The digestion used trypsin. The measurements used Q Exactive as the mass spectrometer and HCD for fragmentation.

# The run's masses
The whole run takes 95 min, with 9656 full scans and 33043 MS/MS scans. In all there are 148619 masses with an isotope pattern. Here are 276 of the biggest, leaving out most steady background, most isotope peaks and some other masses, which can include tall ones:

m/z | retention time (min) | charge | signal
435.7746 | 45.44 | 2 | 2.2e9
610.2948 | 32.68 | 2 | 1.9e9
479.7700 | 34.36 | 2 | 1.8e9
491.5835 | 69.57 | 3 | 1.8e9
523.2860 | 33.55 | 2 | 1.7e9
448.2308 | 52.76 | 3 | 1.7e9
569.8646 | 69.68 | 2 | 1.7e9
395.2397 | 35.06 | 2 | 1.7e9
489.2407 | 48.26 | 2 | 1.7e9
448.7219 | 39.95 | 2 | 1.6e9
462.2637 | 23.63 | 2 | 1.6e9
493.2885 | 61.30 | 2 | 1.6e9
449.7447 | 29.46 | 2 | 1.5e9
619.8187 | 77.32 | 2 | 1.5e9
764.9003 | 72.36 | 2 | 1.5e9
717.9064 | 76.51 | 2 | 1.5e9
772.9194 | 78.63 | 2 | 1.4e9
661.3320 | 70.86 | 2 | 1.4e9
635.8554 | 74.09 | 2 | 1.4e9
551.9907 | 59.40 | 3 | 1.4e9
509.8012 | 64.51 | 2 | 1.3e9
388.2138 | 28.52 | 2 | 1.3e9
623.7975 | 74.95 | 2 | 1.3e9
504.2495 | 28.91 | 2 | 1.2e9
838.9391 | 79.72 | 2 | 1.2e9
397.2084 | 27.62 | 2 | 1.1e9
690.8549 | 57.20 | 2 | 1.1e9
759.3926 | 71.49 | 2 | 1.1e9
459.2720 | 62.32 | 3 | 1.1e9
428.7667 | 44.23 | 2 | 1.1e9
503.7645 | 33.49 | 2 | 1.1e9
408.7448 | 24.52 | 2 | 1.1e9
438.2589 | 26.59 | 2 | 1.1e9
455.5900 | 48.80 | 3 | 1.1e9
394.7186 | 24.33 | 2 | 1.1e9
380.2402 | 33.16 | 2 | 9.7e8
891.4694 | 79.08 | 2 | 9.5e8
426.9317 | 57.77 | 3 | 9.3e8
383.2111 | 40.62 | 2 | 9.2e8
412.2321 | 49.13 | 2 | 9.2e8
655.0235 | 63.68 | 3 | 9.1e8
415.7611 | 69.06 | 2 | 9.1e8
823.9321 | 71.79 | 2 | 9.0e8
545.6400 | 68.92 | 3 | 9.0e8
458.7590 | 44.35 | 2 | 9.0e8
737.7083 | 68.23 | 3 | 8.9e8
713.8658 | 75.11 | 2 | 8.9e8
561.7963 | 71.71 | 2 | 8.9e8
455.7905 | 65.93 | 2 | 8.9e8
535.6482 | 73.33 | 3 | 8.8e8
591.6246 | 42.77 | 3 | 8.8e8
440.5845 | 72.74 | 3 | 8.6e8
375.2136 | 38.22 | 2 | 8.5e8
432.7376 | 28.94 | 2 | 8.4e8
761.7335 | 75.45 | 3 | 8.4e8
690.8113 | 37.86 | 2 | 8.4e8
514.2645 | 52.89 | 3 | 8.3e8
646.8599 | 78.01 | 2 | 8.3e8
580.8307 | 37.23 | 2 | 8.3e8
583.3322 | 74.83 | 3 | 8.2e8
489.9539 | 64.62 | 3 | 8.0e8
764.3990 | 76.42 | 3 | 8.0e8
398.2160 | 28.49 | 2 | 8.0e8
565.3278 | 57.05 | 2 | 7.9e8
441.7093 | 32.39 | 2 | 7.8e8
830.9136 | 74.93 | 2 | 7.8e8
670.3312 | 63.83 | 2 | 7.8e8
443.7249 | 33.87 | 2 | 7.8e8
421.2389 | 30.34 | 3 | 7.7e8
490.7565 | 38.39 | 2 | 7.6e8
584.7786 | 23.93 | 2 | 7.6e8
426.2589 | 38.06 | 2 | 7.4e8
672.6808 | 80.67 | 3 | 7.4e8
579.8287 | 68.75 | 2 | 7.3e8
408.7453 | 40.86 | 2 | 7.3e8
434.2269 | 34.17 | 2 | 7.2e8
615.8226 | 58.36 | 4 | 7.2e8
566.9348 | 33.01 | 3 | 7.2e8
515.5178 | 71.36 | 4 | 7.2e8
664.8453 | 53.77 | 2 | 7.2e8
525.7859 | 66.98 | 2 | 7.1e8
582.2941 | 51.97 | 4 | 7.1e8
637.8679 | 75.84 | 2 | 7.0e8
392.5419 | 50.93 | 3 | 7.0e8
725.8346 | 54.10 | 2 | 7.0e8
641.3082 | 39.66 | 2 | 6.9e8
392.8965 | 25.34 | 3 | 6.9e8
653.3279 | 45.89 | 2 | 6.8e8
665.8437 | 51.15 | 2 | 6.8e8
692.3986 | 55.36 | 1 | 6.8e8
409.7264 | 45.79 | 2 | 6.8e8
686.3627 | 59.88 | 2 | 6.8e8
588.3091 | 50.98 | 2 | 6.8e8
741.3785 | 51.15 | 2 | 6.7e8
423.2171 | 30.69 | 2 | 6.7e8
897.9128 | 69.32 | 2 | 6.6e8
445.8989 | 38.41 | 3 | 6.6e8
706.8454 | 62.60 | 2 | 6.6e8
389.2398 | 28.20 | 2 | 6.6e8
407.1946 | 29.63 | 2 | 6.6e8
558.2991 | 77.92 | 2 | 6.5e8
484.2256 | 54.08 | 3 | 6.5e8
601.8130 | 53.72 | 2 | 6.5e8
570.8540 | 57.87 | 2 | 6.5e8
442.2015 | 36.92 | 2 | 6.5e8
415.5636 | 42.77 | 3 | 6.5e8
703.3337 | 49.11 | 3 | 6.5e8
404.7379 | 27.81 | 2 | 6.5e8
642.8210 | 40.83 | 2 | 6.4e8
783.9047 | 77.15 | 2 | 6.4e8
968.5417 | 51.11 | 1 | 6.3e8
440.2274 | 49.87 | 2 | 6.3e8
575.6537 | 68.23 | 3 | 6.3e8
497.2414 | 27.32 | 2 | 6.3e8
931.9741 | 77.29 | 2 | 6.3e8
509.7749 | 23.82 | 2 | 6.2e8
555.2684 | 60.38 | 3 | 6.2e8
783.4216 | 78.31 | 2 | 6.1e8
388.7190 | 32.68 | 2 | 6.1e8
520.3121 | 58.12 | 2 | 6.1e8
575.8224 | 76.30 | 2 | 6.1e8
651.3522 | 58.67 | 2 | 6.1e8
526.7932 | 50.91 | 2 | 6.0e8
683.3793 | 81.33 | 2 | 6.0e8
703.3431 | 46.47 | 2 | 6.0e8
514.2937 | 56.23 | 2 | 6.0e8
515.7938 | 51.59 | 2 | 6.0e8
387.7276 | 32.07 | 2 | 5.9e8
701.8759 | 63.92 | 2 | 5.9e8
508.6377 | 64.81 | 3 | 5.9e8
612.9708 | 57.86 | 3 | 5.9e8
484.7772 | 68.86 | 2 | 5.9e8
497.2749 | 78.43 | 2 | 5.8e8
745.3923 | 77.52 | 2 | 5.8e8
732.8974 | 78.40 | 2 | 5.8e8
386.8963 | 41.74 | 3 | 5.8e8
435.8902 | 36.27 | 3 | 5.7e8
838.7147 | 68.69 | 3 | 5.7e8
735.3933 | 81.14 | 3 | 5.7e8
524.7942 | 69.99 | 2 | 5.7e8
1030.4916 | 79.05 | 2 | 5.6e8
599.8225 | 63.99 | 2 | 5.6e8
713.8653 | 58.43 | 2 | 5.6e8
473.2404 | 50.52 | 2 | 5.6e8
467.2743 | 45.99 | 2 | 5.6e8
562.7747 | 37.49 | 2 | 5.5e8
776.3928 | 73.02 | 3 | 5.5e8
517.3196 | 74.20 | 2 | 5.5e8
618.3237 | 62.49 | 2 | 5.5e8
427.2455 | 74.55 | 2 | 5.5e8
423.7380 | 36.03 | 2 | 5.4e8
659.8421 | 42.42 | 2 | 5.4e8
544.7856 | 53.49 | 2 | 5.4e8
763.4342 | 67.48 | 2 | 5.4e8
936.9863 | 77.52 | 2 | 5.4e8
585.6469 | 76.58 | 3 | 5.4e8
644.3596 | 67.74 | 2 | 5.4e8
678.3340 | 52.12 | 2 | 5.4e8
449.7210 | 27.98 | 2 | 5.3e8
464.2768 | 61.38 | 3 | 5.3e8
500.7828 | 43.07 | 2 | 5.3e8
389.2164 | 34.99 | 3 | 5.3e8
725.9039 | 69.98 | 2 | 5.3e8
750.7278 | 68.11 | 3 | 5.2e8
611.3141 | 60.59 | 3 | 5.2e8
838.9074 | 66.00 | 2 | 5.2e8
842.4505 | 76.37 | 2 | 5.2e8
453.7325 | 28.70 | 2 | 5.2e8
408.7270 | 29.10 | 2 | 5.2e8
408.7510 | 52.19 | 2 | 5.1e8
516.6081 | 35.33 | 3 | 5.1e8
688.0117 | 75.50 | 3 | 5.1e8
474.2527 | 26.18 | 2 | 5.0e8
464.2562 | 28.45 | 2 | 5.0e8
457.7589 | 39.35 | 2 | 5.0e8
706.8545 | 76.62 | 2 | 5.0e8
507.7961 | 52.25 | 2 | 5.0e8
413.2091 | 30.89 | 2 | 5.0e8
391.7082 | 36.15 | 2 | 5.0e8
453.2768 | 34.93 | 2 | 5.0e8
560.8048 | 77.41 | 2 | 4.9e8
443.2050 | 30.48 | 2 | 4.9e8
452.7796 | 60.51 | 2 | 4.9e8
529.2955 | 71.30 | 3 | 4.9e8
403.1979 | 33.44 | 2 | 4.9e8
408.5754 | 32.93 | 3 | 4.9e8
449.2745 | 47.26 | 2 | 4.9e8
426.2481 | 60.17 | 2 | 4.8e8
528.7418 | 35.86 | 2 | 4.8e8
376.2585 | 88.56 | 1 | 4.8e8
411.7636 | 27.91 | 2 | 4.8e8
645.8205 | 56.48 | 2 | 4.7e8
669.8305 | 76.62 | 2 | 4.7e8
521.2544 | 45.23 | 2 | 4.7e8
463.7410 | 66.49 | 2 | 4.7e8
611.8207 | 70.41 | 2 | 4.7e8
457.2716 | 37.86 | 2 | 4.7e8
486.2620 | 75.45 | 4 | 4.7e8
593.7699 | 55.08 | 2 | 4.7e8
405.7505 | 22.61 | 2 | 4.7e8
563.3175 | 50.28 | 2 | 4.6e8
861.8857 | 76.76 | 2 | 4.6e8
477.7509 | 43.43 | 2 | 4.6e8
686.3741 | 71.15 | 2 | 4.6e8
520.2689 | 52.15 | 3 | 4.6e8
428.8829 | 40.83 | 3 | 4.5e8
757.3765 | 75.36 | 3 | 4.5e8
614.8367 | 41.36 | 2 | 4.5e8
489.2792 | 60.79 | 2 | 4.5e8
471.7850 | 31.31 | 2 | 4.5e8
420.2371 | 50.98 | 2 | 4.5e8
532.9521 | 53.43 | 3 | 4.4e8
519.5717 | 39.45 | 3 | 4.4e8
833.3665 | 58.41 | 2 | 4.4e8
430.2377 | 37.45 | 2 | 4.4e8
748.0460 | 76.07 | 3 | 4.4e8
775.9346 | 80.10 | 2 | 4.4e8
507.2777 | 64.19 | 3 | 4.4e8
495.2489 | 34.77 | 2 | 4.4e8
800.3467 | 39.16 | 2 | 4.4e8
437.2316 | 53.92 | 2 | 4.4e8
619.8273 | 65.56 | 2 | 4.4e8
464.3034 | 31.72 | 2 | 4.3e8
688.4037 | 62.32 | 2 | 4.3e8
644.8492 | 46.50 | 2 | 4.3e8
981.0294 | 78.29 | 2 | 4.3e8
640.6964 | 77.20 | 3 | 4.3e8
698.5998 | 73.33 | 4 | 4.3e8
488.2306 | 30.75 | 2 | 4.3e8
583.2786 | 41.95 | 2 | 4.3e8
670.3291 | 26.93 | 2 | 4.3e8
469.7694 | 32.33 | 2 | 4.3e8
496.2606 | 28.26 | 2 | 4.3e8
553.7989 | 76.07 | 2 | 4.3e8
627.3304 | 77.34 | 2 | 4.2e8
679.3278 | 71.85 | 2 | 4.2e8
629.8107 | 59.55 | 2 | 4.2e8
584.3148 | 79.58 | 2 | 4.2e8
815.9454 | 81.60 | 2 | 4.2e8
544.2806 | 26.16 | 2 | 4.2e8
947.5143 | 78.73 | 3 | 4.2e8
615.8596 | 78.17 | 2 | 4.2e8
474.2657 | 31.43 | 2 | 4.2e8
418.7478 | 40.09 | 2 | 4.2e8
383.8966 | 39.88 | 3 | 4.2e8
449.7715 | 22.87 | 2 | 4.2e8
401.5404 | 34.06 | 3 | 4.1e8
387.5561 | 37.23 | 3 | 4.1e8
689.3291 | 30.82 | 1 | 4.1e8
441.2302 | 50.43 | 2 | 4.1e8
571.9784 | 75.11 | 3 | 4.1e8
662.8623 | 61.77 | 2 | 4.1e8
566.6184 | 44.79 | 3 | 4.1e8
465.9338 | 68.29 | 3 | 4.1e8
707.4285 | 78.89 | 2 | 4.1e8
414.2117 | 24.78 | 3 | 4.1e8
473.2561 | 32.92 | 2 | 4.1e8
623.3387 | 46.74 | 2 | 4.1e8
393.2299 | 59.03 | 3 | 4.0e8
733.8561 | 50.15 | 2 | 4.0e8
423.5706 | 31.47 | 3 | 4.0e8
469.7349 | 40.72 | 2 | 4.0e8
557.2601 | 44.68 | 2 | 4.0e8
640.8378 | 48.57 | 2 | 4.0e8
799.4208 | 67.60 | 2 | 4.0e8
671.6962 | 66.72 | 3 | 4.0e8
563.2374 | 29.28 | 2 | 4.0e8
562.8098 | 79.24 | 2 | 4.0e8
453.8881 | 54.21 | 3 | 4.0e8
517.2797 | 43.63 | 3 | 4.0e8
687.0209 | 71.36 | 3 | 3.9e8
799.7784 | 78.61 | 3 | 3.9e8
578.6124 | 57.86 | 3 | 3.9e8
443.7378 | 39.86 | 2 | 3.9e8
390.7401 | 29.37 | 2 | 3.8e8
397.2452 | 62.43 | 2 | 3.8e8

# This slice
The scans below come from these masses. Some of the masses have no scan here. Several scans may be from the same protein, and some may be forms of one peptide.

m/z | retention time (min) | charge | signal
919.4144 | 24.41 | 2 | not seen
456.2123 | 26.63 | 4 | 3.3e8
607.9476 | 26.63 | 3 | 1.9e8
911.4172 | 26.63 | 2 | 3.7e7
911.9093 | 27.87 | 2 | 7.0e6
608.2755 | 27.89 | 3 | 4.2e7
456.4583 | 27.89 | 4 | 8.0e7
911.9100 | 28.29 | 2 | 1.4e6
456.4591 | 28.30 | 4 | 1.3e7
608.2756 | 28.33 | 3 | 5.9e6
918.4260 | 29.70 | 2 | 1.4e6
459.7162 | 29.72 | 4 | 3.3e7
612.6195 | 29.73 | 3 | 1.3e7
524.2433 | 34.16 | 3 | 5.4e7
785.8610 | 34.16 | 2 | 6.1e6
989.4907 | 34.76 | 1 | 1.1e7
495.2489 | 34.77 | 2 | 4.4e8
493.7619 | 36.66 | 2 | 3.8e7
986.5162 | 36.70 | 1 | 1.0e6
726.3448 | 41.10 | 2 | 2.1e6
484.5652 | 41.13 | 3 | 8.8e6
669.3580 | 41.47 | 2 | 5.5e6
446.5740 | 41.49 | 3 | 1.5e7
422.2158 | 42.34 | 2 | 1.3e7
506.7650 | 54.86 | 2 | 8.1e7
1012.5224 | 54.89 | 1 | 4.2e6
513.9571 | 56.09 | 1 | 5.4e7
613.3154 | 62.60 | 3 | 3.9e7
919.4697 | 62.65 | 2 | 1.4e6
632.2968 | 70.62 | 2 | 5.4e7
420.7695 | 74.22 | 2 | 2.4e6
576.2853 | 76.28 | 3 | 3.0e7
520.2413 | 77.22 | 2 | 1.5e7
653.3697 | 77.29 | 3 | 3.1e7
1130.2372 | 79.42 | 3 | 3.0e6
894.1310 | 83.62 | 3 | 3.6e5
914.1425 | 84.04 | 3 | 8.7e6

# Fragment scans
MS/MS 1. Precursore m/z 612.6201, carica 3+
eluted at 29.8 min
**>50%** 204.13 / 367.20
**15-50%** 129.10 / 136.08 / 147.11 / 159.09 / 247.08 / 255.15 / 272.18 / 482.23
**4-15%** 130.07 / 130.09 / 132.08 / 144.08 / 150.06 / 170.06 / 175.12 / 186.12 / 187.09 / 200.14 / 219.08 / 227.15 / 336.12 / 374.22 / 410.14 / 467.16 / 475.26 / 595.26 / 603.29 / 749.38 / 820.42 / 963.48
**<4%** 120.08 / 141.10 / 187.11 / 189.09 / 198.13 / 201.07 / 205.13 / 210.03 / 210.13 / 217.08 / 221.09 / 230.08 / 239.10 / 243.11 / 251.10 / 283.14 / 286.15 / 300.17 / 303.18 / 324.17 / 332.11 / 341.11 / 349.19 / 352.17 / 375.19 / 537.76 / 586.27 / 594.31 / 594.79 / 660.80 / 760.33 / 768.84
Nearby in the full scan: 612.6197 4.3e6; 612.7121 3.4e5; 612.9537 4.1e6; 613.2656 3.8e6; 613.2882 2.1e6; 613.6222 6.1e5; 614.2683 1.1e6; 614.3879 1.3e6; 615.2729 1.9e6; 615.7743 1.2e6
Peptide call: WLSEDNQE(me)AHHTAQR - 0.90
Peak identities:
159.09,imm. W
272.18,a2
749.38,y6
475.26,y4
175.12,y1
820.42,y7
963.48,y8
374.22,y3
603.29,y10(2+)
768.84,y13(2+)
537.76,y9-17(2+)
660.80,y11(2+)
375.19,y6(2+)
303.18,y2
760.33,y13-17(2+)
594.31,y5-18
300.17,b2
286.15,y2-17
332.11,SED internal

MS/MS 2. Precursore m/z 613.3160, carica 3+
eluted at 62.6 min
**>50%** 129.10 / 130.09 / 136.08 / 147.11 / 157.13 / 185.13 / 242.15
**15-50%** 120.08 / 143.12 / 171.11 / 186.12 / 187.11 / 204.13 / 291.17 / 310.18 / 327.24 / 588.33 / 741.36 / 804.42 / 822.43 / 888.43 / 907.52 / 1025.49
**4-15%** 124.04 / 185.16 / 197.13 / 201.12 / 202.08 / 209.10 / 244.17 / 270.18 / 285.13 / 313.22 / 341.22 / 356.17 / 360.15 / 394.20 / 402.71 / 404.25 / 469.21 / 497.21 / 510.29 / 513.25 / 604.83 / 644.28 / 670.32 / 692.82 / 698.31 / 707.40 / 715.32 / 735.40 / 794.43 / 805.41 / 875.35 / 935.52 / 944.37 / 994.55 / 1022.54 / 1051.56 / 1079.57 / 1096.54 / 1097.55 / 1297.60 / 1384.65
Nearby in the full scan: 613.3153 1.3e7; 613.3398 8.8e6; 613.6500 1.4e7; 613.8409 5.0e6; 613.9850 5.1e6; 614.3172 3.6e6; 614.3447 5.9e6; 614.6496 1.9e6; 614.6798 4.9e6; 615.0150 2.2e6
Peptide call: LAGLVSSNAHFAC(cam)SLYK - 0.99
Peak identities:
157.13,a2
242.15,b3
129.10,y1-18
147.11,y1
185.13,b2
136.08,imm. Y
130.09,y1-17
310.18,y2
143.12,GL-28 internal
120.08,imm. F
888.43,y7
741.36,y6
171.11,GL internal
1025.49,y8
187.11,VS internal
670.32,y5
513.25,y8(2+)
692.82,y12(2+)
510.29,y4
1079.57,b11-18
285.13,HF internal
270.18,GLV internal
356.17,AHF internal
360.15,SSNA internal
209.10,AH internal
201.12,SL internal
1297.60,y11
341.22,AGLV internal
202.08,SN internal

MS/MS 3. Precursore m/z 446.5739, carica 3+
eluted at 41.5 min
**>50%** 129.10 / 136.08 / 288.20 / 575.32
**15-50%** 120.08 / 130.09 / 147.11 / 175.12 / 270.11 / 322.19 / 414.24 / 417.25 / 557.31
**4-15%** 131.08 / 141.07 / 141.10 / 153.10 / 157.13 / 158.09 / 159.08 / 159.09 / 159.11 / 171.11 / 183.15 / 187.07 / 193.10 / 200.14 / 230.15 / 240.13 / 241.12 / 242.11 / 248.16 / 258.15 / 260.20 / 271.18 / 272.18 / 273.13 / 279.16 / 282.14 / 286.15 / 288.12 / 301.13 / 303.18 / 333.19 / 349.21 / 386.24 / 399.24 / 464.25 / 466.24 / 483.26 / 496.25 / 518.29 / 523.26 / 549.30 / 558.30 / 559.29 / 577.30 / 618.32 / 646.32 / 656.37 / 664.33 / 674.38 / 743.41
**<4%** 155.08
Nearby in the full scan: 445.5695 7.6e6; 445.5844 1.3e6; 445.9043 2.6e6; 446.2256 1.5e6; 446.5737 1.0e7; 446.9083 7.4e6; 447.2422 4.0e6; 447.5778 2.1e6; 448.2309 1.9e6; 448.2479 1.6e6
Peptide call: KEGVYSVGTELR - 0.99
Peak identities:
136.08,imm. Y
575.32,y5
288.20,y2
175.12,y1
557.31,y5-18
270.11,GTE-18 internal
417.25,y3
414.24,b4
158.09,y1-17
258.15,b2
664.33,b6
646.32,b6-18
518.29,y4
271.18,y2-17
577.30,b5
279.16,y5-18(2+)
141.07,GT-18 internal
549.30,a5
159.08,GT internal
240.13,b2-18
187.07,EG internal
230.15,a2
559.29,b5-18
399.24,y3-18
288.12,GTE internal
674.38,y6
743.41,y7-18
386.24,a4
131.08,GT-28 internal
241.12,b2-17
656.37,y6-18

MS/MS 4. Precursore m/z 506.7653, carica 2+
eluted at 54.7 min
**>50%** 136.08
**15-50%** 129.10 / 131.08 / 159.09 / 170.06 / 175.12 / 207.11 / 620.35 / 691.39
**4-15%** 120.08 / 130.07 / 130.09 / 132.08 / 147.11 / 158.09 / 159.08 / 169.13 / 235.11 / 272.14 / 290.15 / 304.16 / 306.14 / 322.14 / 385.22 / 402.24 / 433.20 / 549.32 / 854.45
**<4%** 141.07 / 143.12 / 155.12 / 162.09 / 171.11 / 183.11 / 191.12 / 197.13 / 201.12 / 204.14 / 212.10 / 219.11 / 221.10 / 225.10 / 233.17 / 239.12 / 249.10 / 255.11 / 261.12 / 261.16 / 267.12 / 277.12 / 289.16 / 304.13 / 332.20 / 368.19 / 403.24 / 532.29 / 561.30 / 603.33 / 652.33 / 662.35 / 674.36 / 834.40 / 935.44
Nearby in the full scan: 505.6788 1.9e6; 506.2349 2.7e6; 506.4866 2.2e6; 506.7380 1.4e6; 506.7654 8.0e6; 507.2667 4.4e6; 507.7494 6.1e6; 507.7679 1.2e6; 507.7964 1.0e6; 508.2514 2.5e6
Peptide call: SAYAAFLNR - 0.99
Peak identities:
136.08,imm. Y
691.39,y6
620.35,y5
131.08,a2
175.12,y1
207.11,AY-28 internal
549.32,y4
120.08,imm. F
235.11,AY internal
854.45,y7
272.14,y2-17
159.08,b2
402.24,y3
322.14,b3
290.15,AAF internal
306.14,AYA internal
385.22,y3-17
158.09,y1-17
219.11,AF internal
289.16,y2
233.17,FL-28 internal
191.12,AF-28 internal
532.29,y4-17
603.33,y5-17
674.36,y6-17
141.07,b2-18
332.20,AFL internal
261.16,FL internal
304.13,b3-18

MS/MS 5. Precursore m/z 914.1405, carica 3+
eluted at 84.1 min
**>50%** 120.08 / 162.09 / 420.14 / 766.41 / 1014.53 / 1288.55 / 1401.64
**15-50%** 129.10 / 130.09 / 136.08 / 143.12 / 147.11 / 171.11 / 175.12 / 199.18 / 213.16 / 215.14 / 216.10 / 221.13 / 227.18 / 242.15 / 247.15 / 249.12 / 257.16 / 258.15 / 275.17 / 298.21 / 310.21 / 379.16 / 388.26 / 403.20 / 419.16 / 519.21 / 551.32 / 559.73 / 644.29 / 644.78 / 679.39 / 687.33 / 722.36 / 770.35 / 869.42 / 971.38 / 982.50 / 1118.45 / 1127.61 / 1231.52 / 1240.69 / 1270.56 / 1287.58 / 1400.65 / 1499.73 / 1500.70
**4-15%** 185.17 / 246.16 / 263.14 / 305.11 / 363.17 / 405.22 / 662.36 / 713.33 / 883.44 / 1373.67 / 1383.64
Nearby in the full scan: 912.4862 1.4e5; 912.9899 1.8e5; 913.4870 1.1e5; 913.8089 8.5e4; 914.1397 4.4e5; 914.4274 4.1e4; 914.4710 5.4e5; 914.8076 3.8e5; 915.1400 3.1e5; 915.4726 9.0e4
Peptide call: (carb)-FNDVGEEHFIGLVLITFSQYLQK - 0.85
Peak identities:
1288.55,b11
1014.53,y8
1401.64,b12
120.08,imm. F
766.41,y6
644.78,b11(2+)
1118.45,b9
1500.70,b13
258.15,y2-17
388.26,y3
1231.52,b10
551.32,y4
971.38,b8
1127.61,y9
216.10,SQ internal
147.11,y1
275.17,y2
129.10,y1-18
199.18,LI-28 internal
136.08,imm. Y
257.16,y2-18
215.14,IT internal
249.12,TF internal
227.18,LI internal
379.16,SQY internal
130.09,y1-17
242.15,LQ internal
1240.69,y10
559.73,b9(2+)
1270.56,b11-18
171.11,IG internal
143.12,IG-28 internal
519.21,b4
679.39,y5
405.22,QYL internal
1383.64,b12-18
662.36,y5-17

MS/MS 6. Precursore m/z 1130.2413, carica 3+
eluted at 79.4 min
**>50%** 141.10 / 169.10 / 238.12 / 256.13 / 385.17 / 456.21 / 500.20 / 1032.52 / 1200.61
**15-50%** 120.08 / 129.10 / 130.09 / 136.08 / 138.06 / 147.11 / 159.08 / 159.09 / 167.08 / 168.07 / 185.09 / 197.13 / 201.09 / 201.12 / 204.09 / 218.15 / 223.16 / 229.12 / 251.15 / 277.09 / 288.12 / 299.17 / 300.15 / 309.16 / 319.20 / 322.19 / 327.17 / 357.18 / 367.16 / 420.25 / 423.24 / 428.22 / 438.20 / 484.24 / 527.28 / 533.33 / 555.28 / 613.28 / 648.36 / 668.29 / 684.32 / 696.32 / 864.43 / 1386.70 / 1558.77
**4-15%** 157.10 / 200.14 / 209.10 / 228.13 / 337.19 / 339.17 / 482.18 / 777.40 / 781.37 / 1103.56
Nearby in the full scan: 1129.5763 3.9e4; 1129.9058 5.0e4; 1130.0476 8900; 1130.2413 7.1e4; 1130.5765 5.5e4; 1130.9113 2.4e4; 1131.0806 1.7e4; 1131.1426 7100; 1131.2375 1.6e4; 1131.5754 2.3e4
Peptide call: APSAEVEM(ox)TSYVLLAHLTAWPAPASEDLTTAK via the M+2 peak - 0.95
Peak identities:
256.13,b3
1200.61,y12
385.17,PSAE internal
141.10,a2
169.10,b2
238.12,b3-18
1032.52,y10
456.21,b5
500.20,PASED internal
129.10,y1-18
251.15,HL internal
147.11,y1
136.08,imm. Y
185.09,PS internal
327.17,b4
420.25,y4
533.33,y5
309.16,b4-18
319.20,y3
527.28,a6
484.24,PSAEV internal
159.09,imm. W
555.28,b6
218.15,y2
167.08,PS-18 internal
613.28,PSAEVE internal
428.22,a5
1386.70,y13
288.12,SAE internal
159.08,SA internal
648.36,y6
864.43,y8
130.09,y1-17
322.19,LAH internal
223.16,HL-28 internal
201.09,AE internal
299.17,a4
438.20,b5-18
229.12,EV internal
300.15,AEV internal
277.09,EM(ox) internal
684.32,b7
201.12,y2-17
1558.77,y15
423.24,AHLT internal
157.10,PS-28 internal
337.19,PAPA internal
209.10,AH internal
228.13,a3
777.40,y7
1103.56,y11
200.14,y2-18

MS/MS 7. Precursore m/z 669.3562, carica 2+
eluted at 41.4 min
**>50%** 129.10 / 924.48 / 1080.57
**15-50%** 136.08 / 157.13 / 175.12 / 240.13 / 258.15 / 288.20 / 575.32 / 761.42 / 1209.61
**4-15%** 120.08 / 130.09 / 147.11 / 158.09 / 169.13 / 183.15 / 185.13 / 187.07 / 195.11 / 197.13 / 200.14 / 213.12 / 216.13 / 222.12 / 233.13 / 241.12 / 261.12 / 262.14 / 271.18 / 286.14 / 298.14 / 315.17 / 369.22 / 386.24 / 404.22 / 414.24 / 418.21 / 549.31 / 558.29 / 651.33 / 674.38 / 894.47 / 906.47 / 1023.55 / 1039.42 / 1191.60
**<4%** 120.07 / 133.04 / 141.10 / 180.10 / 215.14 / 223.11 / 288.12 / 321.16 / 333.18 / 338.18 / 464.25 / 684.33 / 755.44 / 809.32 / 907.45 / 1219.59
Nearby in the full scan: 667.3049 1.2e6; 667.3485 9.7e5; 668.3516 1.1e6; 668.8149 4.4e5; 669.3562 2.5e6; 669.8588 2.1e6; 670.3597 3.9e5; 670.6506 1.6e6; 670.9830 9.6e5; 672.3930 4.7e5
Same neutral mass as scan 3, at another charge and at about the same time. Shared peaks include that scan's b2, b4, y1, y2, y5 and y6.
Peptide call: KEGVYSVGTELR - 0.99
Peak identities:
924.48,y8
1080.57,y10
1209.61,y11
175.12,y1
761.42,y7
288.20,y2
240.13,b2-18
136.08,imm. Y
575.32,y5
258.15,b2
674.38,y6
386.24,a4
1023.55,y9
158.09,y1-17
1191.60,y11-18
241.12,b2-17
271.18,y2-17
187.07,EG internal
558.29,y5-17
298.14,b3-17
286.14,EGV internal
414.24,b4
315.17,b3
906.47,y8-18
907.45,y8-17
288.12,GTE internal

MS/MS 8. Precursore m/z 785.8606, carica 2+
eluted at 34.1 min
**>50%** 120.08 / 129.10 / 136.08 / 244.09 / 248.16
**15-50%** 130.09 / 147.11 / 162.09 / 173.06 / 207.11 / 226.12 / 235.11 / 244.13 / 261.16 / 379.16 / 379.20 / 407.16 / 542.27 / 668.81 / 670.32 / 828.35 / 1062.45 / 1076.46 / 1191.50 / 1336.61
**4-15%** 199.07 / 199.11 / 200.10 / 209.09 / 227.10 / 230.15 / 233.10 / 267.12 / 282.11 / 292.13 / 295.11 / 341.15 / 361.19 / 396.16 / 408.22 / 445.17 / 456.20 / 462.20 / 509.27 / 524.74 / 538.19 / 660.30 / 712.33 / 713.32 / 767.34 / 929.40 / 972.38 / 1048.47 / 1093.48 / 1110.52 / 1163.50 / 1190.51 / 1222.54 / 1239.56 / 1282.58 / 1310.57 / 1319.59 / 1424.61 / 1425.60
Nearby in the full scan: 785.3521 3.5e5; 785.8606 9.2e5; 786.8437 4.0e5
Peptide call: FSPENTRDDTFNK - 0.99
Peak identities:
129.10,y1-18
120.08,imm. F
207.11,a2
147.11,y1
261.16,y2
668.81,y11(2+)
1336.61,y11
130.09,y1-17
1062.45,b9
244.13,y2-17
235.11,b2
1282.58,a11
1163.50,b10
509.27,y4
1093.48,y9-17
712.33,y12(2+)
1239.56,y10
1425.60,b12+i
1110.52,y9
1319.59,y11-17
660.30,y11-17(2+)
1424.61,b12
408.22,y3
1310.57,b11
341.15,PEN internal
1222.54,y10-17
713.32,PENTRD internal

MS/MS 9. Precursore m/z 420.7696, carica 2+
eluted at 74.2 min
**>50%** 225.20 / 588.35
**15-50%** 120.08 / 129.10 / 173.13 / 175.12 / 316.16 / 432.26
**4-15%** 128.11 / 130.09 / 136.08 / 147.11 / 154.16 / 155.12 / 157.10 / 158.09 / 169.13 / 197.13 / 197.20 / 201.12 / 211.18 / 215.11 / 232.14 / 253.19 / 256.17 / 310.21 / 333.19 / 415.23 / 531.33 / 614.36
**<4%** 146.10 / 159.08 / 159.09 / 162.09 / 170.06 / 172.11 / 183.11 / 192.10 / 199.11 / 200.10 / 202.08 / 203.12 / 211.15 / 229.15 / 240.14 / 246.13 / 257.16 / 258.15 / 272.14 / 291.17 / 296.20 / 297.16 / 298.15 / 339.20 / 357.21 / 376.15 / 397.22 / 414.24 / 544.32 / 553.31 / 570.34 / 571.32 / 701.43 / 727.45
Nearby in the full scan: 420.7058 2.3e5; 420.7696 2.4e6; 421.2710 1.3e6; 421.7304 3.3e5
Peptide call: IPVVERK - 0.90
Peak identities:
432.26,y3
129.10,y1-18
310.21,b3
147.11,y1
531.33,y4
130.09,y1-17
415.23,y3-17
211.15,b2
414.24,y3-18
339.20,b6-17(2+)
727.45,y6

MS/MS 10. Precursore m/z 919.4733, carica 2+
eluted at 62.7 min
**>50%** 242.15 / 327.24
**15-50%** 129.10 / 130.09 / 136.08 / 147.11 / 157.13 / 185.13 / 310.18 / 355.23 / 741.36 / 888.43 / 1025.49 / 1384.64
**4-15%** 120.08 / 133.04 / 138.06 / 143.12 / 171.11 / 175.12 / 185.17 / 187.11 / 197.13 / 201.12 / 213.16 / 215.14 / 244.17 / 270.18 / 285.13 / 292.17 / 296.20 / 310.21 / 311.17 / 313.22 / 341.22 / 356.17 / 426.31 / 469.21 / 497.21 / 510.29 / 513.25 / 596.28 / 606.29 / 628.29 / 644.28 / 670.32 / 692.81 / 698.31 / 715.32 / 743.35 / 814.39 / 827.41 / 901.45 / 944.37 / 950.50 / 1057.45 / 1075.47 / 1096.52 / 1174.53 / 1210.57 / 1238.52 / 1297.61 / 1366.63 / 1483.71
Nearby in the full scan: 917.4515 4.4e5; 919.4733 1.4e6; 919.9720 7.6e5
The same neutral mass as scan 2, at another charge and at about the same time. Recurring here: that scan's y4, y5, y6, y7, y8, y8(2+), y11 and y12(2+).
Peptide call: LAGLVSSNAHFAC(cam)SLYK - 0.90
Peak identities:
242.15,b3
327.24,a4
136.08,imm. Y
185.13,b2
1384.64,y12
129.10,y1-18
888.43,y7
310.18,y2
147.11,y1
741.36,y6
1025.49,y8
355.23,b4
157.13,a2
130.09,y1-17
1483.71,y13
341.22,AGLV internal
1297.61,y11
670.32,y5
143.12,GL-28 internal
1096.52,y9
120.08,imm. F
510.29,y4
171.11,GL internal
270.18,GLV internal
1210.57,y10
692.81,y12(2+)
133.04,imm. C(cam)
185.17,LV-28 internal
201.12,SL internal
827.41,y15(2+)
1366.63,y12-18
950.50,b10
513.25,y8(2+)
285.13,HF internal
213.16,LV internal
356.17,AHF internal
292.17,y2-18
187.11,VS internal

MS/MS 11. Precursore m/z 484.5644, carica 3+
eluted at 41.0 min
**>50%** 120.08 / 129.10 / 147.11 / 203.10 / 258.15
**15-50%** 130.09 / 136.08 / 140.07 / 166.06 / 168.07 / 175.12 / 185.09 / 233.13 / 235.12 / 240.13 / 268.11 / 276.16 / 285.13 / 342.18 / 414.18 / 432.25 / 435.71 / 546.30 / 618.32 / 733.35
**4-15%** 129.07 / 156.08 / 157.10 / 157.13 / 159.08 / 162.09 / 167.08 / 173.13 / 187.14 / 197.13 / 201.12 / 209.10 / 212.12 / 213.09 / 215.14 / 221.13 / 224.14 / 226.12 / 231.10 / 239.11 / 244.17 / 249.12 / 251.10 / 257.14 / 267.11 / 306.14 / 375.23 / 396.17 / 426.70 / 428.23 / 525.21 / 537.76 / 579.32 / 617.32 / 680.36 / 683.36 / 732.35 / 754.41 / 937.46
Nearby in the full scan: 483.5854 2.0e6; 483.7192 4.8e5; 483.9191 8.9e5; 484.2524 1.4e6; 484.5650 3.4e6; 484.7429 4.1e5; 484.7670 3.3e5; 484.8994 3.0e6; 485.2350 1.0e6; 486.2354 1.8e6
Peptide call: TEFHEQTFGVEK - 0.99
Peak identities:
129.10,y1-18
120.08,imm. F
147.11,y1
203.10,a2
258.15,y2-18
130.09,y1-17
432.25,y4
276.16,y2
414.18,EFH internal
396.17,EFH-18 internal
231.10,b2
579.32,y5
937.46,y8
537.76,y9(2+)
306.14,TFG internal
213.09,b2-18
375.23,y3
680.36,y6

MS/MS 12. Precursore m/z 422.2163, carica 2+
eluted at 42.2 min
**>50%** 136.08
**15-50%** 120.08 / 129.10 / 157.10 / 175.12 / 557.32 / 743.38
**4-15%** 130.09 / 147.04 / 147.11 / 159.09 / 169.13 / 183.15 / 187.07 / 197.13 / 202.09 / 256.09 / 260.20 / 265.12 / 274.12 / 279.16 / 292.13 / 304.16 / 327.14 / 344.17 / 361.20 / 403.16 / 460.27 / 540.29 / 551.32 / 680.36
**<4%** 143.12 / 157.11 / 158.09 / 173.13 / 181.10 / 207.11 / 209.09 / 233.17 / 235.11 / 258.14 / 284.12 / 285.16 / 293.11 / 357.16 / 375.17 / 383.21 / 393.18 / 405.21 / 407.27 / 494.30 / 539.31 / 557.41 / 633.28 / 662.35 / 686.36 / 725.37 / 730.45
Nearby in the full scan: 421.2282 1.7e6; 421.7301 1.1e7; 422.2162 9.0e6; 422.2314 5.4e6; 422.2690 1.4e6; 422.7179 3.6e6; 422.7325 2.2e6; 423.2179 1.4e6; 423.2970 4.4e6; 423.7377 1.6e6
Peptide call: YEGSFLK - 0.99
Peak identities:
136.08,imm. Y
120.08,imm. F
129.10,y1-18
265.12,a2
147.11,y1
274.12,GSF-18 internal
260.20,y2
130.09,y1-17
551.32,y5
187.07,EG internal
292.13,GSF internal
680.36,y6
207.11,SF-28 internal
662.35,y6-18
235.11,SF internal
407.27,y3
293.11,b2
494.30,y4
405.21,GSFL internal
Likely also present: VGEPVWR/2 at m/z 421.73, with b2 157.10, y1 175.12, y2 361.20, y3 460.27, y4 557.32, y5 686.36, y6 743.38

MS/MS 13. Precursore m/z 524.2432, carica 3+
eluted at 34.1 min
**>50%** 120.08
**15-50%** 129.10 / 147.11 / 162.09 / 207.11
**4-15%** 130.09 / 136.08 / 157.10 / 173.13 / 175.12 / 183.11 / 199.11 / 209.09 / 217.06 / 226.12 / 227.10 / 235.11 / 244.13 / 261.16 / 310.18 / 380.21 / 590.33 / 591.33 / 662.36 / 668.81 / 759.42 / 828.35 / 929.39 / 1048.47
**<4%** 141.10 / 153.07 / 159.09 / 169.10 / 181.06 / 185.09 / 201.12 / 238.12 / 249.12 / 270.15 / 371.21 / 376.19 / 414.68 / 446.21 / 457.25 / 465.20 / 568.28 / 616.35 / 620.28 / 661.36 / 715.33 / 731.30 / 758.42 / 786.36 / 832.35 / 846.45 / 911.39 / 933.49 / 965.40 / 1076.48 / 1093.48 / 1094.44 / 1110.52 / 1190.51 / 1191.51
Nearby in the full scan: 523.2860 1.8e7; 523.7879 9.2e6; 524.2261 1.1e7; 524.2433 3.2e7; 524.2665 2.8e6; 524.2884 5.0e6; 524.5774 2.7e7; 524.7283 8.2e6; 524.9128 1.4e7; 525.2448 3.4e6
Same neutral mass as scan 8, at another charge and at about the same time. The peaks in common include scan 8's b2, y1, y2, y9 and y11(2+).
Peptide call: FSPENTRDDTFNK - 0.90
Peak identities:
120.08,imm. F
129.10,y1-18
207.11,a2
147.11,y1
130.09,y1-17
261.16,y2
199.11,PE-28 internal
235.11,b2
227.10,PE internal
244.13,y2-17
209.09,PE-18 internal
668.81,y11(2+)
157.10,SP-28 internal
1093.48,y9-17
185.09,SP internal
446.21,y11(3+)
249.12,TF internal
620.28,y10(2+)
1110.52,y9
465.20,b8-18(2+)
Likely also present: LSSPATLNSR/2 at m/z 523.29, with y1 175.12, b2 201.12, y3 376.19, y5 590.33, y6 661.36, y7 758.42

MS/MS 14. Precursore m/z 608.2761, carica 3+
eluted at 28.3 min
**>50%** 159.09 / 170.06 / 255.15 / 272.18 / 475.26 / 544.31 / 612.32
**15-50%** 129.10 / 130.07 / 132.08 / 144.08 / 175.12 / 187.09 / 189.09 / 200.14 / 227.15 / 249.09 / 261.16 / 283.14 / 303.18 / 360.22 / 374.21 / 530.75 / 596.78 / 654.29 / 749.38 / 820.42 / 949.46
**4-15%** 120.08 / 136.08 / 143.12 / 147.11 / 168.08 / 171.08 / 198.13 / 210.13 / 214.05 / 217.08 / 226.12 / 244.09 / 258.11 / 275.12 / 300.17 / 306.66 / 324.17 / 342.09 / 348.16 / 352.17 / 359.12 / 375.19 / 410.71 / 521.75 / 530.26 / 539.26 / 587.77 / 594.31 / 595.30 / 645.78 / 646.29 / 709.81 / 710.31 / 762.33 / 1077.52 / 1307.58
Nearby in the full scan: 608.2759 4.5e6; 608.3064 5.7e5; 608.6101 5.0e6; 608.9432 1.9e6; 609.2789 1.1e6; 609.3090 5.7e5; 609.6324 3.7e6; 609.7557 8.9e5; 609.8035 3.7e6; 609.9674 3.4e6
Against scan 1, this peptide measures about 13.03 Da lighter. Shared peaks include scan 1's b2, y1, y2, y3, y4, y6, y6(2+) and y7. Moved by the same mass, divided by the ion's charge: that scan's y10(2+) to 596.78, y11(2+) to 654.29, y13(2+) to 762.33.
Peptide call: WLSEDN(deam)QEAHHTAQR - 0.99
Peak identities:
159.09,imm. W
272.18,a2
612.32,y5
475.26,y4
749.38,y6
175.12,y1
820.42,y7
596.78,y10(2+)
530.75,y9-17(2+)
654.29,y11(2+)
374.21,y3
189.09,SE-28 internal
303.18,y2
949.46,y8
217.08,SE internal
762.33,y13(2+)
300.17,b2
595.30,y5-17
530.26,y9-18(2+)
359.12,DN(deam)Q internal
539.26,y9(2+)
1307.58,y11
594.31,y5-18
1077.52,y9
410.71,y7(2+)
646.29,y11-17(2+)+i
375.19,y6(2+)
645.78,y11-17(2+)
710.31,y12-18(2+)+i
709.81,y12-18(2+)
244.09,N(deam)Q internal
587.77,y10-18(2+)
258.11,QE internal
275.12,HH internal
306.66,y5(2+)

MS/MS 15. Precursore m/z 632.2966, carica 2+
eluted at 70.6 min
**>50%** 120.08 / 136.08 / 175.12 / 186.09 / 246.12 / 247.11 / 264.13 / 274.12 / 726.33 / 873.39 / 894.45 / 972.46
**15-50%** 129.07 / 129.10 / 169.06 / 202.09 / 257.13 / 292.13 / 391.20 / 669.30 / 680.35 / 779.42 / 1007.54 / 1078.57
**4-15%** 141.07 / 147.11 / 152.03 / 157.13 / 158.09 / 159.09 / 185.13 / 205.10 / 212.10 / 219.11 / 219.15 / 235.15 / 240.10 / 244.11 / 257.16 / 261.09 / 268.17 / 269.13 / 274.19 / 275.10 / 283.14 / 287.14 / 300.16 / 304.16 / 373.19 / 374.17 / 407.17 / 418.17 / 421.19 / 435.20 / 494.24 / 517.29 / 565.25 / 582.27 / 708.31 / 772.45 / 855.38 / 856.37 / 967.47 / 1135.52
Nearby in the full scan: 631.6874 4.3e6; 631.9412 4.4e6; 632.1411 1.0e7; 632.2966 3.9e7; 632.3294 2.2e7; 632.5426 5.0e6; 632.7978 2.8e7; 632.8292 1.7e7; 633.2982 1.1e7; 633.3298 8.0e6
Peptide call: QYVFGSFMER - 0.99
Peak identities:
120.08,imm. F
873.39,y7
726.33,y6
175.12,y1
274.12,b2-18
136.08,imm. Y
972.46,y8
264.13,a2
292.13,b2
669.30,y5
391.20,b3
373.19,b3-18
582.27,y4
418.17,y3-17
435.20,y3
158.09,y1-17
374.17,b3-17
287.14,y2-17
261.09,ME internal
304.16,y2
855.38,y7-18
1135.52,y9
856.37,y7-17
708.31,y6-18
205.10,FG internal
565.25,y4-17
Likely also present: GQAIDVYGWVR/2 at m/z 632.33, with b2 186.09, b3 257.13, y2 274.19, y4 517.29, y5 680.35, y6 779.42, y7 894.45, y8 1007.54, y9 1078.57

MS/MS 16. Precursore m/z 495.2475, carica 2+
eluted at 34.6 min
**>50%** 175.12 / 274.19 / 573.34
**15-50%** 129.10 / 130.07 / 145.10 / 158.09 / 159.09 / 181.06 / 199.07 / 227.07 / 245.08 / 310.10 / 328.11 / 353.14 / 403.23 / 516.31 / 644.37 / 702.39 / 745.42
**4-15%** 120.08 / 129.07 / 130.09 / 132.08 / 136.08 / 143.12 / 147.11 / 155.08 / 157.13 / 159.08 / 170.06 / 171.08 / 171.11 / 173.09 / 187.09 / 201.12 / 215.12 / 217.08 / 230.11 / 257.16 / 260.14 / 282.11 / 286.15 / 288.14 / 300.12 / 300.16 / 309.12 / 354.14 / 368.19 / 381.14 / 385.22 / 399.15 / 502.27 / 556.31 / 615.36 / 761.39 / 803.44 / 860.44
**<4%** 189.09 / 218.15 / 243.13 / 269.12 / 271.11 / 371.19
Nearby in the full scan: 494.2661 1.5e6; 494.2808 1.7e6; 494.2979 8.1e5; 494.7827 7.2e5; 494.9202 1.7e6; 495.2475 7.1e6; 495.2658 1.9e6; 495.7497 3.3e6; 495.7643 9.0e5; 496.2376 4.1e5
Peptide call: EDTAGLEVR - 0.99
Peak identities:
573.34,y5
274.19,y2
175.12,y1
644.37,y6
227.07,b2-18
403.23,y3
328.11,b3-18
745.42,y7
158.09,y1-17
245.08,b2
516.31,y4
145.10,TA-28 internal
217.08,a2
171.11,GL internal
129.07,AG internal
257.16,y2-17
300.16,GLE internal
143.12,GL-28 internal
173.09,TA internal
230.11,TAG internal
385.22,y3-18
155.08,TA-18 internal
399.15,b4-18
860.44,y8
556.31,y5-17
243.13,LE internal
371.19,AGLE internal

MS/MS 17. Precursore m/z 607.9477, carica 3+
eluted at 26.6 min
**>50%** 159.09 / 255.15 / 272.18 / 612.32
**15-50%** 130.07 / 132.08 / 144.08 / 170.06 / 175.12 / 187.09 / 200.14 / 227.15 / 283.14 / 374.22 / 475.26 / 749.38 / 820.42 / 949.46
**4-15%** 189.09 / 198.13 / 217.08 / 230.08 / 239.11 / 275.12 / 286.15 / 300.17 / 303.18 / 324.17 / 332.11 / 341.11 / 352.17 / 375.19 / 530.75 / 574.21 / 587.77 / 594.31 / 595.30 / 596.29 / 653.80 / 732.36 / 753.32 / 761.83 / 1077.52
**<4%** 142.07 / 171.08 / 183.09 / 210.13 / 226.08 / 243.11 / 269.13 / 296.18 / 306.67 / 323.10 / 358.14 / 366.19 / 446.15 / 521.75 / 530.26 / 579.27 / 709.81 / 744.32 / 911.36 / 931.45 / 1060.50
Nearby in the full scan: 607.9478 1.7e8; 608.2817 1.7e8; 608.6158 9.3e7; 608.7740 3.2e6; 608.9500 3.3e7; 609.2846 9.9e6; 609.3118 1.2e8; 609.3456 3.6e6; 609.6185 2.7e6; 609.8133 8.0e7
Relative to scan 14, the neutral mass is about 0.99 Da lighter. The peaks in common include scan 14's y4, y5, y5(2+), y6, y6(2+), y7, y8 and y9. Shifted by that mass, divided by the ion's charge: scan 14's y10(2+) to 596.29, y11(2+) to 653.80, y13(2+) to 761.83.
Peptide call: WLSEDNQEAHHTAQR - 0.99
Peak identities:
159.09,imm. W
272.18,a2
612.32,y5
475.26,y4
749.38,y6
820.42,y7
175.12,y1
949.46,y8
374.22,y3
596.29,y10(2+)
217.08,SE internal
761.83,y13(2+)
189.09,SE-28 internal
653.80,y11(2+)
375.19,y6(2+)
594.31,y5-18
303.18,y2
530.75,y9-17(2+)
753.32,y13-17(2+)
275.12,HH internal
300.17,b2
1077.52,y9
332.11,SED internal
230.08,DN internal
595.30,y5-17
239.11,HT internal
732.36,y6-17
286.15,y2-17
587.77,y10-17(2+)
931.45,y8-18
358.14,DNQ internal
1060.50,y9-17
243.11,NQ internal
709.81,y12-17(2+)
306.67,y5(2+)
446.15,SEDN internal
366.19,y6-18(2+)
530.26,y9-18(2+)

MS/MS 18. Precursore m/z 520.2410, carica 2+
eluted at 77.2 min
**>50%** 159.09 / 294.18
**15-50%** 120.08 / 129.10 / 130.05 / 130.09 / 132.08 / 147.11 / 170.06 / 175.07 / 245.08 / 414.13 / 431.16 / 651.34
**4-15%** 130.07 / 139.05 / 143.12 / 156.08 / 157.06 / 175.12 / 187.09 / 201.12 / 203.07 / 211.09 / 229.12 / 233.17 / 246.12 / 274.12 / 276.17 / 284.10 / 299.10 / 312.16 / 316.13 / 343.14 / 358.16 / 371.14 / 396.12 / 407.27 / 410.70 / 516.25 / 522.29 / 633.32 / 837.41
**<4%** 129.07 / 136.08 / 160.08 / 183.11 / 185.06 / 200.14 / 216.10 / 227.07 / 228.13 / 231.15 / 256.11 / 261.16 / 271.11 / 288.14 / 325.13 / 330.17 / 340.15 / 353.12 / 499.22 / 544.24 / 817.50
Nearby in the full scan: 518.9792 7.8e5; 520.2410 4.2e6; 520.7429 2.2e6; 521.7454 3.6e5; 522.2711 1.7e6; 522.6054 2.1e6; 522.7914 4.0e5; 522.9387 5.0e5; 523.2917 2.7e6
Peptide call: DSWEDIFK - 0.99
Peak identities:
159.09,imm. W
294.18,y2
175.07,a2
147.11,y1
129.10,y1-18
651.34,y5
120.08,imm. F
431.16,WED internal
130.09,y1-17
245.08,ED internal
522.29,y4
407.27,y3
358.16,EDI internal
633.32,y5-18
246.12,SW-28 internal
201.12,DI-28 internal
203.07,b2
316.13,WE internal
410.70,y6-17(2+)
276.17,y2-18
837.41,y6
229.12,DI internal
274.12,SW internal
371.14,b3-18
233.17,IF-28 internal
256.11,SW-18 internal
227.07,ED-18 internal
340.15,EDI-18 internal
185.06,b2-18
288.14,WE-28 internal
261.16,IF internal
544.24,WEDI internal

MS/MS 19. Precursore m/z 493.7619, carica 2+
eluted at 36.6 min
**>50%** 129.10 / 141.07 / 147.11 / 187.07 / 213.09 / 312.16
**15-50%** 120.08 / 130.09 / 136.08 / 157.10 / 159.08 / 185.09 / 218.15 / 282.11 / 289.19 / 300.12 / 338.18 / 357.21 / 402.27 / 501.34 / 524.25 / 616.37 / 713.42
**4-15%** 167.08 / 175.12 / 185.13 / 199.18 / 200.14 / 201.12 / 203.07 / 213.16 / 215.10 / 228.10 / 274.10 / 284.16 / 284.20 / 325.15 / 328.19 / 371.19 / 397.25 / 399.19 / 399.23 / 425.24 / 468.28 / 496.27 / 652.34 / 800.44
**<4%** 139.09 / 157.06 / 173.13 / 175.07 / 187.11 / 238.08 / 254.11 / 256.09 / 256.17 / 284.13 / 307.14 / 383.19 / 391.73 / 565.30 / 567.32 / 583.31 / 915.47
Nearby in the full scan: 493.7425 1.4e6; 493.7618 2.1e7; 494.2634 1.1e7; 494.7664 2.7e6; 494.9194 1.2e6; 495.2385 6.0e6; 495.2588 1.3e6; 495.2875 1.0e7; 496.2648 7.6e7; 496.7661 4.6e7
Peptide call: ADSPDVLAAK - 0.99
Peak identities:
129.10,y1-18
187.07,b2
213.09,PD internal
312.16,PDV internal
147.11,y1
159.08,a2
289.19,y3
616.37,y6
357.21,y7(2+)
402.27,y4
501.34,y5
218.15,y2
130.09,y1-17
713.42,y7
300.12,DSP internal
185.09,SP internal
157.10,SP-28 internal
282.11,DSP-18 internal
425.24,PDVL internal
328.19,DVL internal
399.19,SPDV internal
215.10,DV internal
185.13,LA internal
284.20,VLA internal
200.14,y2-18
167.08,SP-18 internal
274.10,b3
213.16,VL internal
203.07,DS internal
201.12,y2-17
187.11,DV-28 internal
256.09,b3-18
391.73,y8-18(2+)
567.32,PDVLAA internal
256.17,LAA internal
915.47,y9
175.07,DS-28 internal

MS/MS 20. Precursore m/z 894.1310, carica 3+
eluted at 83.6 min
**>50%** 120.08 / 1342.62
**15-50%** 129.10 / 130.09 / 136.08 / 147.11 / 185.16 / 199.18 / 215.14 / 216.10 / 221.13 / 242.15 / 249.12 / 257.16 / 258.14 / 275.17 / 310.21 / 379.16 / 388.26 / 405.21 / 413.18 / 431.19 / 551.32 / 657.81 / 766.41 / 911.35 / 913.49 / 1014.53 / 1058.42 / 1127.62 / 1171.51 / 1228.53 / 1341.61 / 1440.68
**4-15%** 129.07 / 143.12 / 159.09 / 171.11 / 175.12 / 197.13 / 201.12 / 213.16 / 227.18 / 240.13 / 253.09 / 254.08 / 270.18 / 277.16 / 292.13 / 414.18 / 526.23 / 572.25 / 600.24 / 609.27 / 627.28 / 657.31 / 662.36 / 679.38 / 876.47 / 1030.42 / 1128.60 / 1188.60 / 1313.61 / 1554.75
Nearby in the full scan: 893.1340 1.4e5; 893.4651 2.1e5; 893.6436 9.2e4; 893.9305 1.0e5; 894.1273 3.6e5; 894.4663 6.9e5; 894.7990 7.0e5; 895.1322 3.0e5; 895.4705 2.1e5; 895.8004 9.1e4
Against scan 5, the neutral mass is about 60.03 Da lighter. The peaks in common include that scan's y1, y2, y3, y4, y5, y6, y8 and y9. Moved by the same mass: scan 5's b8 to 911.35, b9 to 1058.42, b10 to 1171.51, b11 to 1228.53, b12 to 1341.61.
Peptide call: FN(-nh3)DVGEEHFIGLVLITFSQYLQK - 0.65
Peak identities:
120.08,imm. F
1342.62,b12+i
1228.53,b11
1341.61,b12
1014.53,y8
258.14,y2-17
1058.42,b9
766.41,y6
129.10,y1-18
147.11,y1
388.26,y3
216.10,SQ internal
275.17,y2
911.35,b8
1440.68,b13
1171.51,b10
199.18,LI-28 internal
221.13,TF-28 internal
551.32,y4
913.49,y7
379.16,SQY internal
136.08,imm. Y
249.12,TF internal
130.09,y1-17
215.14,IT internal
257.16,y2-18
242.15,LQ internal
1127.62,y9
405.21,QYL internal
185.16,LV-28 internal
227.18,LI internal
213.16,LV internal
197.13,IT-18 internal
143.12,IG-28 internal
679.38,y5
277.16,YL internal
292.13,QY internal
171.11,IG internal
414.18,EHF internal
270.18,GLV internal
526.23,FSQY internal

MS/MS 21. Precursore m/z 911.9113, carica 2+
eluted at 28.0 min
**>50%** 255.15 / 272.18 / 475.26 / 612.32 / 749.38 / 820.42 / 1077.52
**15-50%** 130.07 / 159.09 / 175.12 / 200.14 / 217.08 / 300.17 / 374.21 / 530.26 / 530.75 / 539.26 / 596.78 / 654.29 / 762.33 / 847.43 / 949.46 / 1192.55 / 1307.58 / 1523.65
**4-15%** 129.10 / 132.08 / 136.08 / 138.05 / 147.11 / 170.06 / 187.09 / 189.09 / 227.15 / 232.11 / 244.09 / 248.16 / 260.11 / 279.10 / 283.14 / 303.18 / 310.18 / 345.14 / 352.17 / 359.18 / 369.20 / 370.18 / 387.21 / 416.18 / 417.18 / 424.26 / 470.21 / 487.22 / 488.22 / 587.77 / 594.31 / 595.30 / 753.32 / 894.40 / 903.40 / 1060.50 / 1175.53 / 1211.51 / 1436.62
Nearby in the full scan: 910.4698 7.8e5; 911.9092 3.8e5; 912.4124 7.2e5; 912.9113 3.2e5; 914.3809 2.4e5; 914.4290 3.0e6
The same neutral mass as scan 14, in a different charge state and at about the same time. The peaks in common include scan 14's y7, y8, y9, y9(2+), y10(2+), y11, y11(2+) and y13(2+).
Peptide call: WLSEDN(deam)QEAHHTAQR - 0.99
Peak identities:
272.18,a2
612.32,y5
749.38,y6
475.26,y4
1077.52,y9
820.42,y7
1523.65,y13
159.09,imm. W
1192.55,y10
175.12,y1
949.46,y8
300.17,b2
374.21,y3
596.78,y10(2+)
1307.58,y11
762.33,y13(2+)
530.75,y9-17(2+)
654.29,y11(2+)
530.26,y9-18(2+)
539.26,y9(2+)
217.08,SE internal
903.40,p-17(2+)
1060.50,y9-17
303.18,y2
1436.62,y12
387.21,b3
595.30,y5-17
753.32,y13-18(2+)
587.77,y10-18(2+)
189.09,SE-28 internal
1175.53,y10-17
244.09,N(deam)Q internal
594.31,y5-18
1211.51,b10
369.20,b3-18

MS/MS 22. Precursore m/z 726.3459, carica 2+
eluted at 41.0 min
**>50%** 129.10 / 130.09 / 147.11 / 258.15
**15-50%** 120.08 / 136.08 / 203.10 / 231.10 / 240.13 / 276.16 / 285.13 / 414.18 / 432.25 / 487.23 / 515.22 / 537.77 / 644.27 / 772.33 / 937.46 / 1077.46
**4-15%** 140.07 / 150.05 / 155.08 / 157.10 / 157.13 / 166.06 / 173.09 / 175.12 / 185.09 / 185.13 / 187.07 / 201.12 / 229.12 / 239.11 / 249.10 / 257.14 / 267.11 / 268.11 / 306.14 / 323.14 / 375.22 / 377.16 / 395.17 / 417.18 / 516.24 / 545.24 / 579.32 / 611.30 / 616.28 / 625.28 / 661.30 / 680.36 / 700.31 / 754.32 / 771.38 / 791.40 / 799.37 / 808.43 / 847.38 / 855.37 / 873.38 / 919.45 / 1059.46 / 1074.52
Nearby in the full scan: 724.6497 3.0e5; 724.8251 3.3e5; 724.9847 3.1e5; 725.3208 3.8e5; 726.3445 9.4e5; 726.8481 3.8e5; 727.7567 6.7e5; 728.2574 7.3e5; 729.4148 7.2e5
Same neutral mass as scan 11, in a different charge state and at about the same time. The peaks in common include that scan's y1, y2, y3, y4, y5, y6, y8 and y9(2+).
Peptide call: TEFHEQTFGVEK - 0.99
Peak identities:
129.10,y1-18
258.15,y2-18
147.11,y1
130.09,y1-17
120.08,imm. F
231.10,b2
203.10,a2
285.13,FH internal
937.46,y8
276.16,y2
537.77,y9(2+)
644.27,b5
432.25,y4
1077.46,b9
487.23,a4
414.18,EFH internal
515.22,b4
772.33,b6
267.11,HE internal
680.36,y6
257.14,FH-28 internal
791.40,y7-17
1074.52,y9
855.37,b7-18
808.43,y7
157.10,GV internal
873.38,b7
579.32,y5
616.28,a5
919.45,y8-18
375.22,y3
239.11,HE-28 internal
306.14,TFG internal
249.10,HE-18 internal
377.16,HEQ-18 internal
229.12,VE internal
1059.46,b9-18
201.12,VE-28 internal
611.30,y10(2+)
395.17,HEQ internal
754.32,b6-18

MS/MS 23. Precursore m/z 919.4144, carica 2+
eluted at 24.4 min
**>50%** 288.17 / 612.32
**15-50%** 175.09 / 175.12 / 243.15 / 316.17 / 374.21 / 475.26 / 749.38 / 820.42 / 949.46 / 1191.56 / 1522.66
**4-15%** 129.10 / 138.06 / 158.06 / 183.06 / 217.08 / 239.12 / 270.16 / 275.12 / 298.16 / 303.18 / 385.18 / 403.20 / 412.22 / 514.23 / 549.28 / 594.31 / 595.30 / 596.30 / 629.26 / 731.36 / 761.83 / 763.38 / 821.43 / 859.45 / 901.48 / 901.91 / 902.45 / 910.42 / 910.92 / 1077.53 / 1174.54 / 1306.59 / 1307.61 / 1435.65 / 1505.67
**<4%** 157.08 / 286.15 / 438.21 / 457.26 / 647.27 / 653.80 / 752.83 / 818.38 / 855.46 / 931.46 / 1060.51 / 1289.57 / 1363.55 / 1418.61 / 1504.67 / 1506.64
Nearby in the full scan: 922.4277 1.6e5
Against scan 17, this peptide measures about 15.99 Da heavier. Shared peaks include that scan's y4, y5, y6, y7, y8, y9, y11(2+) and y13(2+). Shifted by that mass: scan 17's b2 to 316.17.
Peptide call: W(ox)LSEDNQEAHHTAQR - 0.90
Peak identities:
288.17,a2
612.32,y5
475.26,y4
820.42,y7
316.17,b2
749.38,y6
1522.66,y13
175.09,a1
175.12,y1
374.21,y3
1191.56,y10
949.46,y8
1306.59,y11
761.83,y13(2+)
385.18,b3-18
1077.53,y9
1435.65,y12
910.92,p-18(2+)+i
403.20,b3
303.18,y2
629.26,b5-18
298.16,b2-18
910.42,p-18(2+)
595.30,y5-17
217.08,SE internal
594.31,y5-18
514.23,b4-18
1174.54,y10-17
239.12,HT internal
275.12,HH internal
752.83,y13-18(2+)
647.27,b5
1289.57,y11-17
286.15,y2-17
1418.61,y12-17
931.46,y8-18
818.38,y14(2+)
457.26,y4-18
653.80,y11(2+)

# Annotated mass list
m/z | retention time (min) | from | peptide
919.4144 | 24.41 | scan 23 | W(ox)LSEDNQEAHHTAQR
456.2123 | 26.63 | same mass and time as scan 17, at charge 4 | WLSEDNQEAHHTAQR
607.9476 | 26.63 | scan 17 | WLSEDNQEAHHTAQR
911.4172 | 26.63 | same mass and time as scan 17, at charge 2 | WLSEDNQEAHHTAQR
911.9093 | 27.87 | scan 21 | WLSEDN(deam)QEAHHTAQR
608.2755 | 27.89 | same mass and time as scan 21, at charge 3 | WLSEDN(deam)QEAHHTAQR
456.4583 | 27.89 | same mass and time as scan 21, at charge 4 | WLSEDN(deam)QEAHHTAQR
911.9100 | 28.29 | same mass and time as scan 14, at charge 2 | WLSEDN(deam)QEAHHTAQR
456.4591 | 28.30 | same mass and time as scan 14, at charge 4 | WLSEDN(deam)QEAHHTAQR
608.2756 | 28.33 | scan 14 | WLSEDN(deam)QEAHHTAQR
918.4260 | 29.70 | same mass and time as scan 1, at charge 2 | WLSEDNQE(me)AHHTAQR
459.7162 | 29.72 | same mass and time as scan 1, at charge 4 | WLSEDNQE(me)AHHTAQR
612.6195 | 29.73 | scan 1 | WLSEDNQE(me)AHHTAQR
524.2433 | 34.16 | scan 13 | FSPENTRDDTFNK
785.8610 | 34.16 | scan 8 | FSPENTRDDTFNK
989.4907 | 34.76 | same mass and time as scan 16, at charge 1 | EDTAGLEVR
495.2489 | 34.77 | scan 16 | EDTAGLEVR
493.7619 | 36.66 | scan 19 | ADSPDVLAAK
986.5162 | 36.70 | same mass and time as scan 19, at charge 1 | ADSPDVLAAK
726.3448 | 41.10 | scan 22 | TEFHEQTFGVEK
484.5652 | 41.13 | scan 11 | TEFHEQTFGVEK
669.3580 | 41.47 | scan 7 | KEGVYSVGTELR
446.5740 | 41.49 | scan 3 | KEGVYSVGTELR
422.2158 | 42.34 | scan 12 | YEGSFLK
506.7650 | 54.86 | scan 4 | SAYAAFLNR
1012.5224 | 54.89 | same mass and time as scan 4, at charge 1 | SAYAAFLNR
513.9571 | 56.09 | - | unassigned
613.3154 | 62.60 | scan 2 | LAGLVSSNAHFAC(cam)SLYK
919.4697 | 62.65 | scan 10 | LAGLVSSNAHFAC(cam)SLYK
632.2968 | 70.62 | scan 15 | QYVFGSFMER
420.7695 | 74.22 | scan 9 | IPVVERK
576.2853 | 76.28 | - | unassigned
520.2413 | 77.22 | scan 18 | DSWEDIFK
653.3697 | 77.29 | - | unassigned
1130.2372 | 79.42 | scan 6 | APSAEVEM(ox)TSYVLLAHLTAWPAPASEDLTTAK via the M+2 peak
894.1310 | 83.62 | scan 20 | FN(-nh3)DVGEEHFIGLVLITFSQYLQK (uncertain)
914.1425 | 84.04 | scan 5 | (carb)-FNDVGEEHFIGLVLITFSQYLQK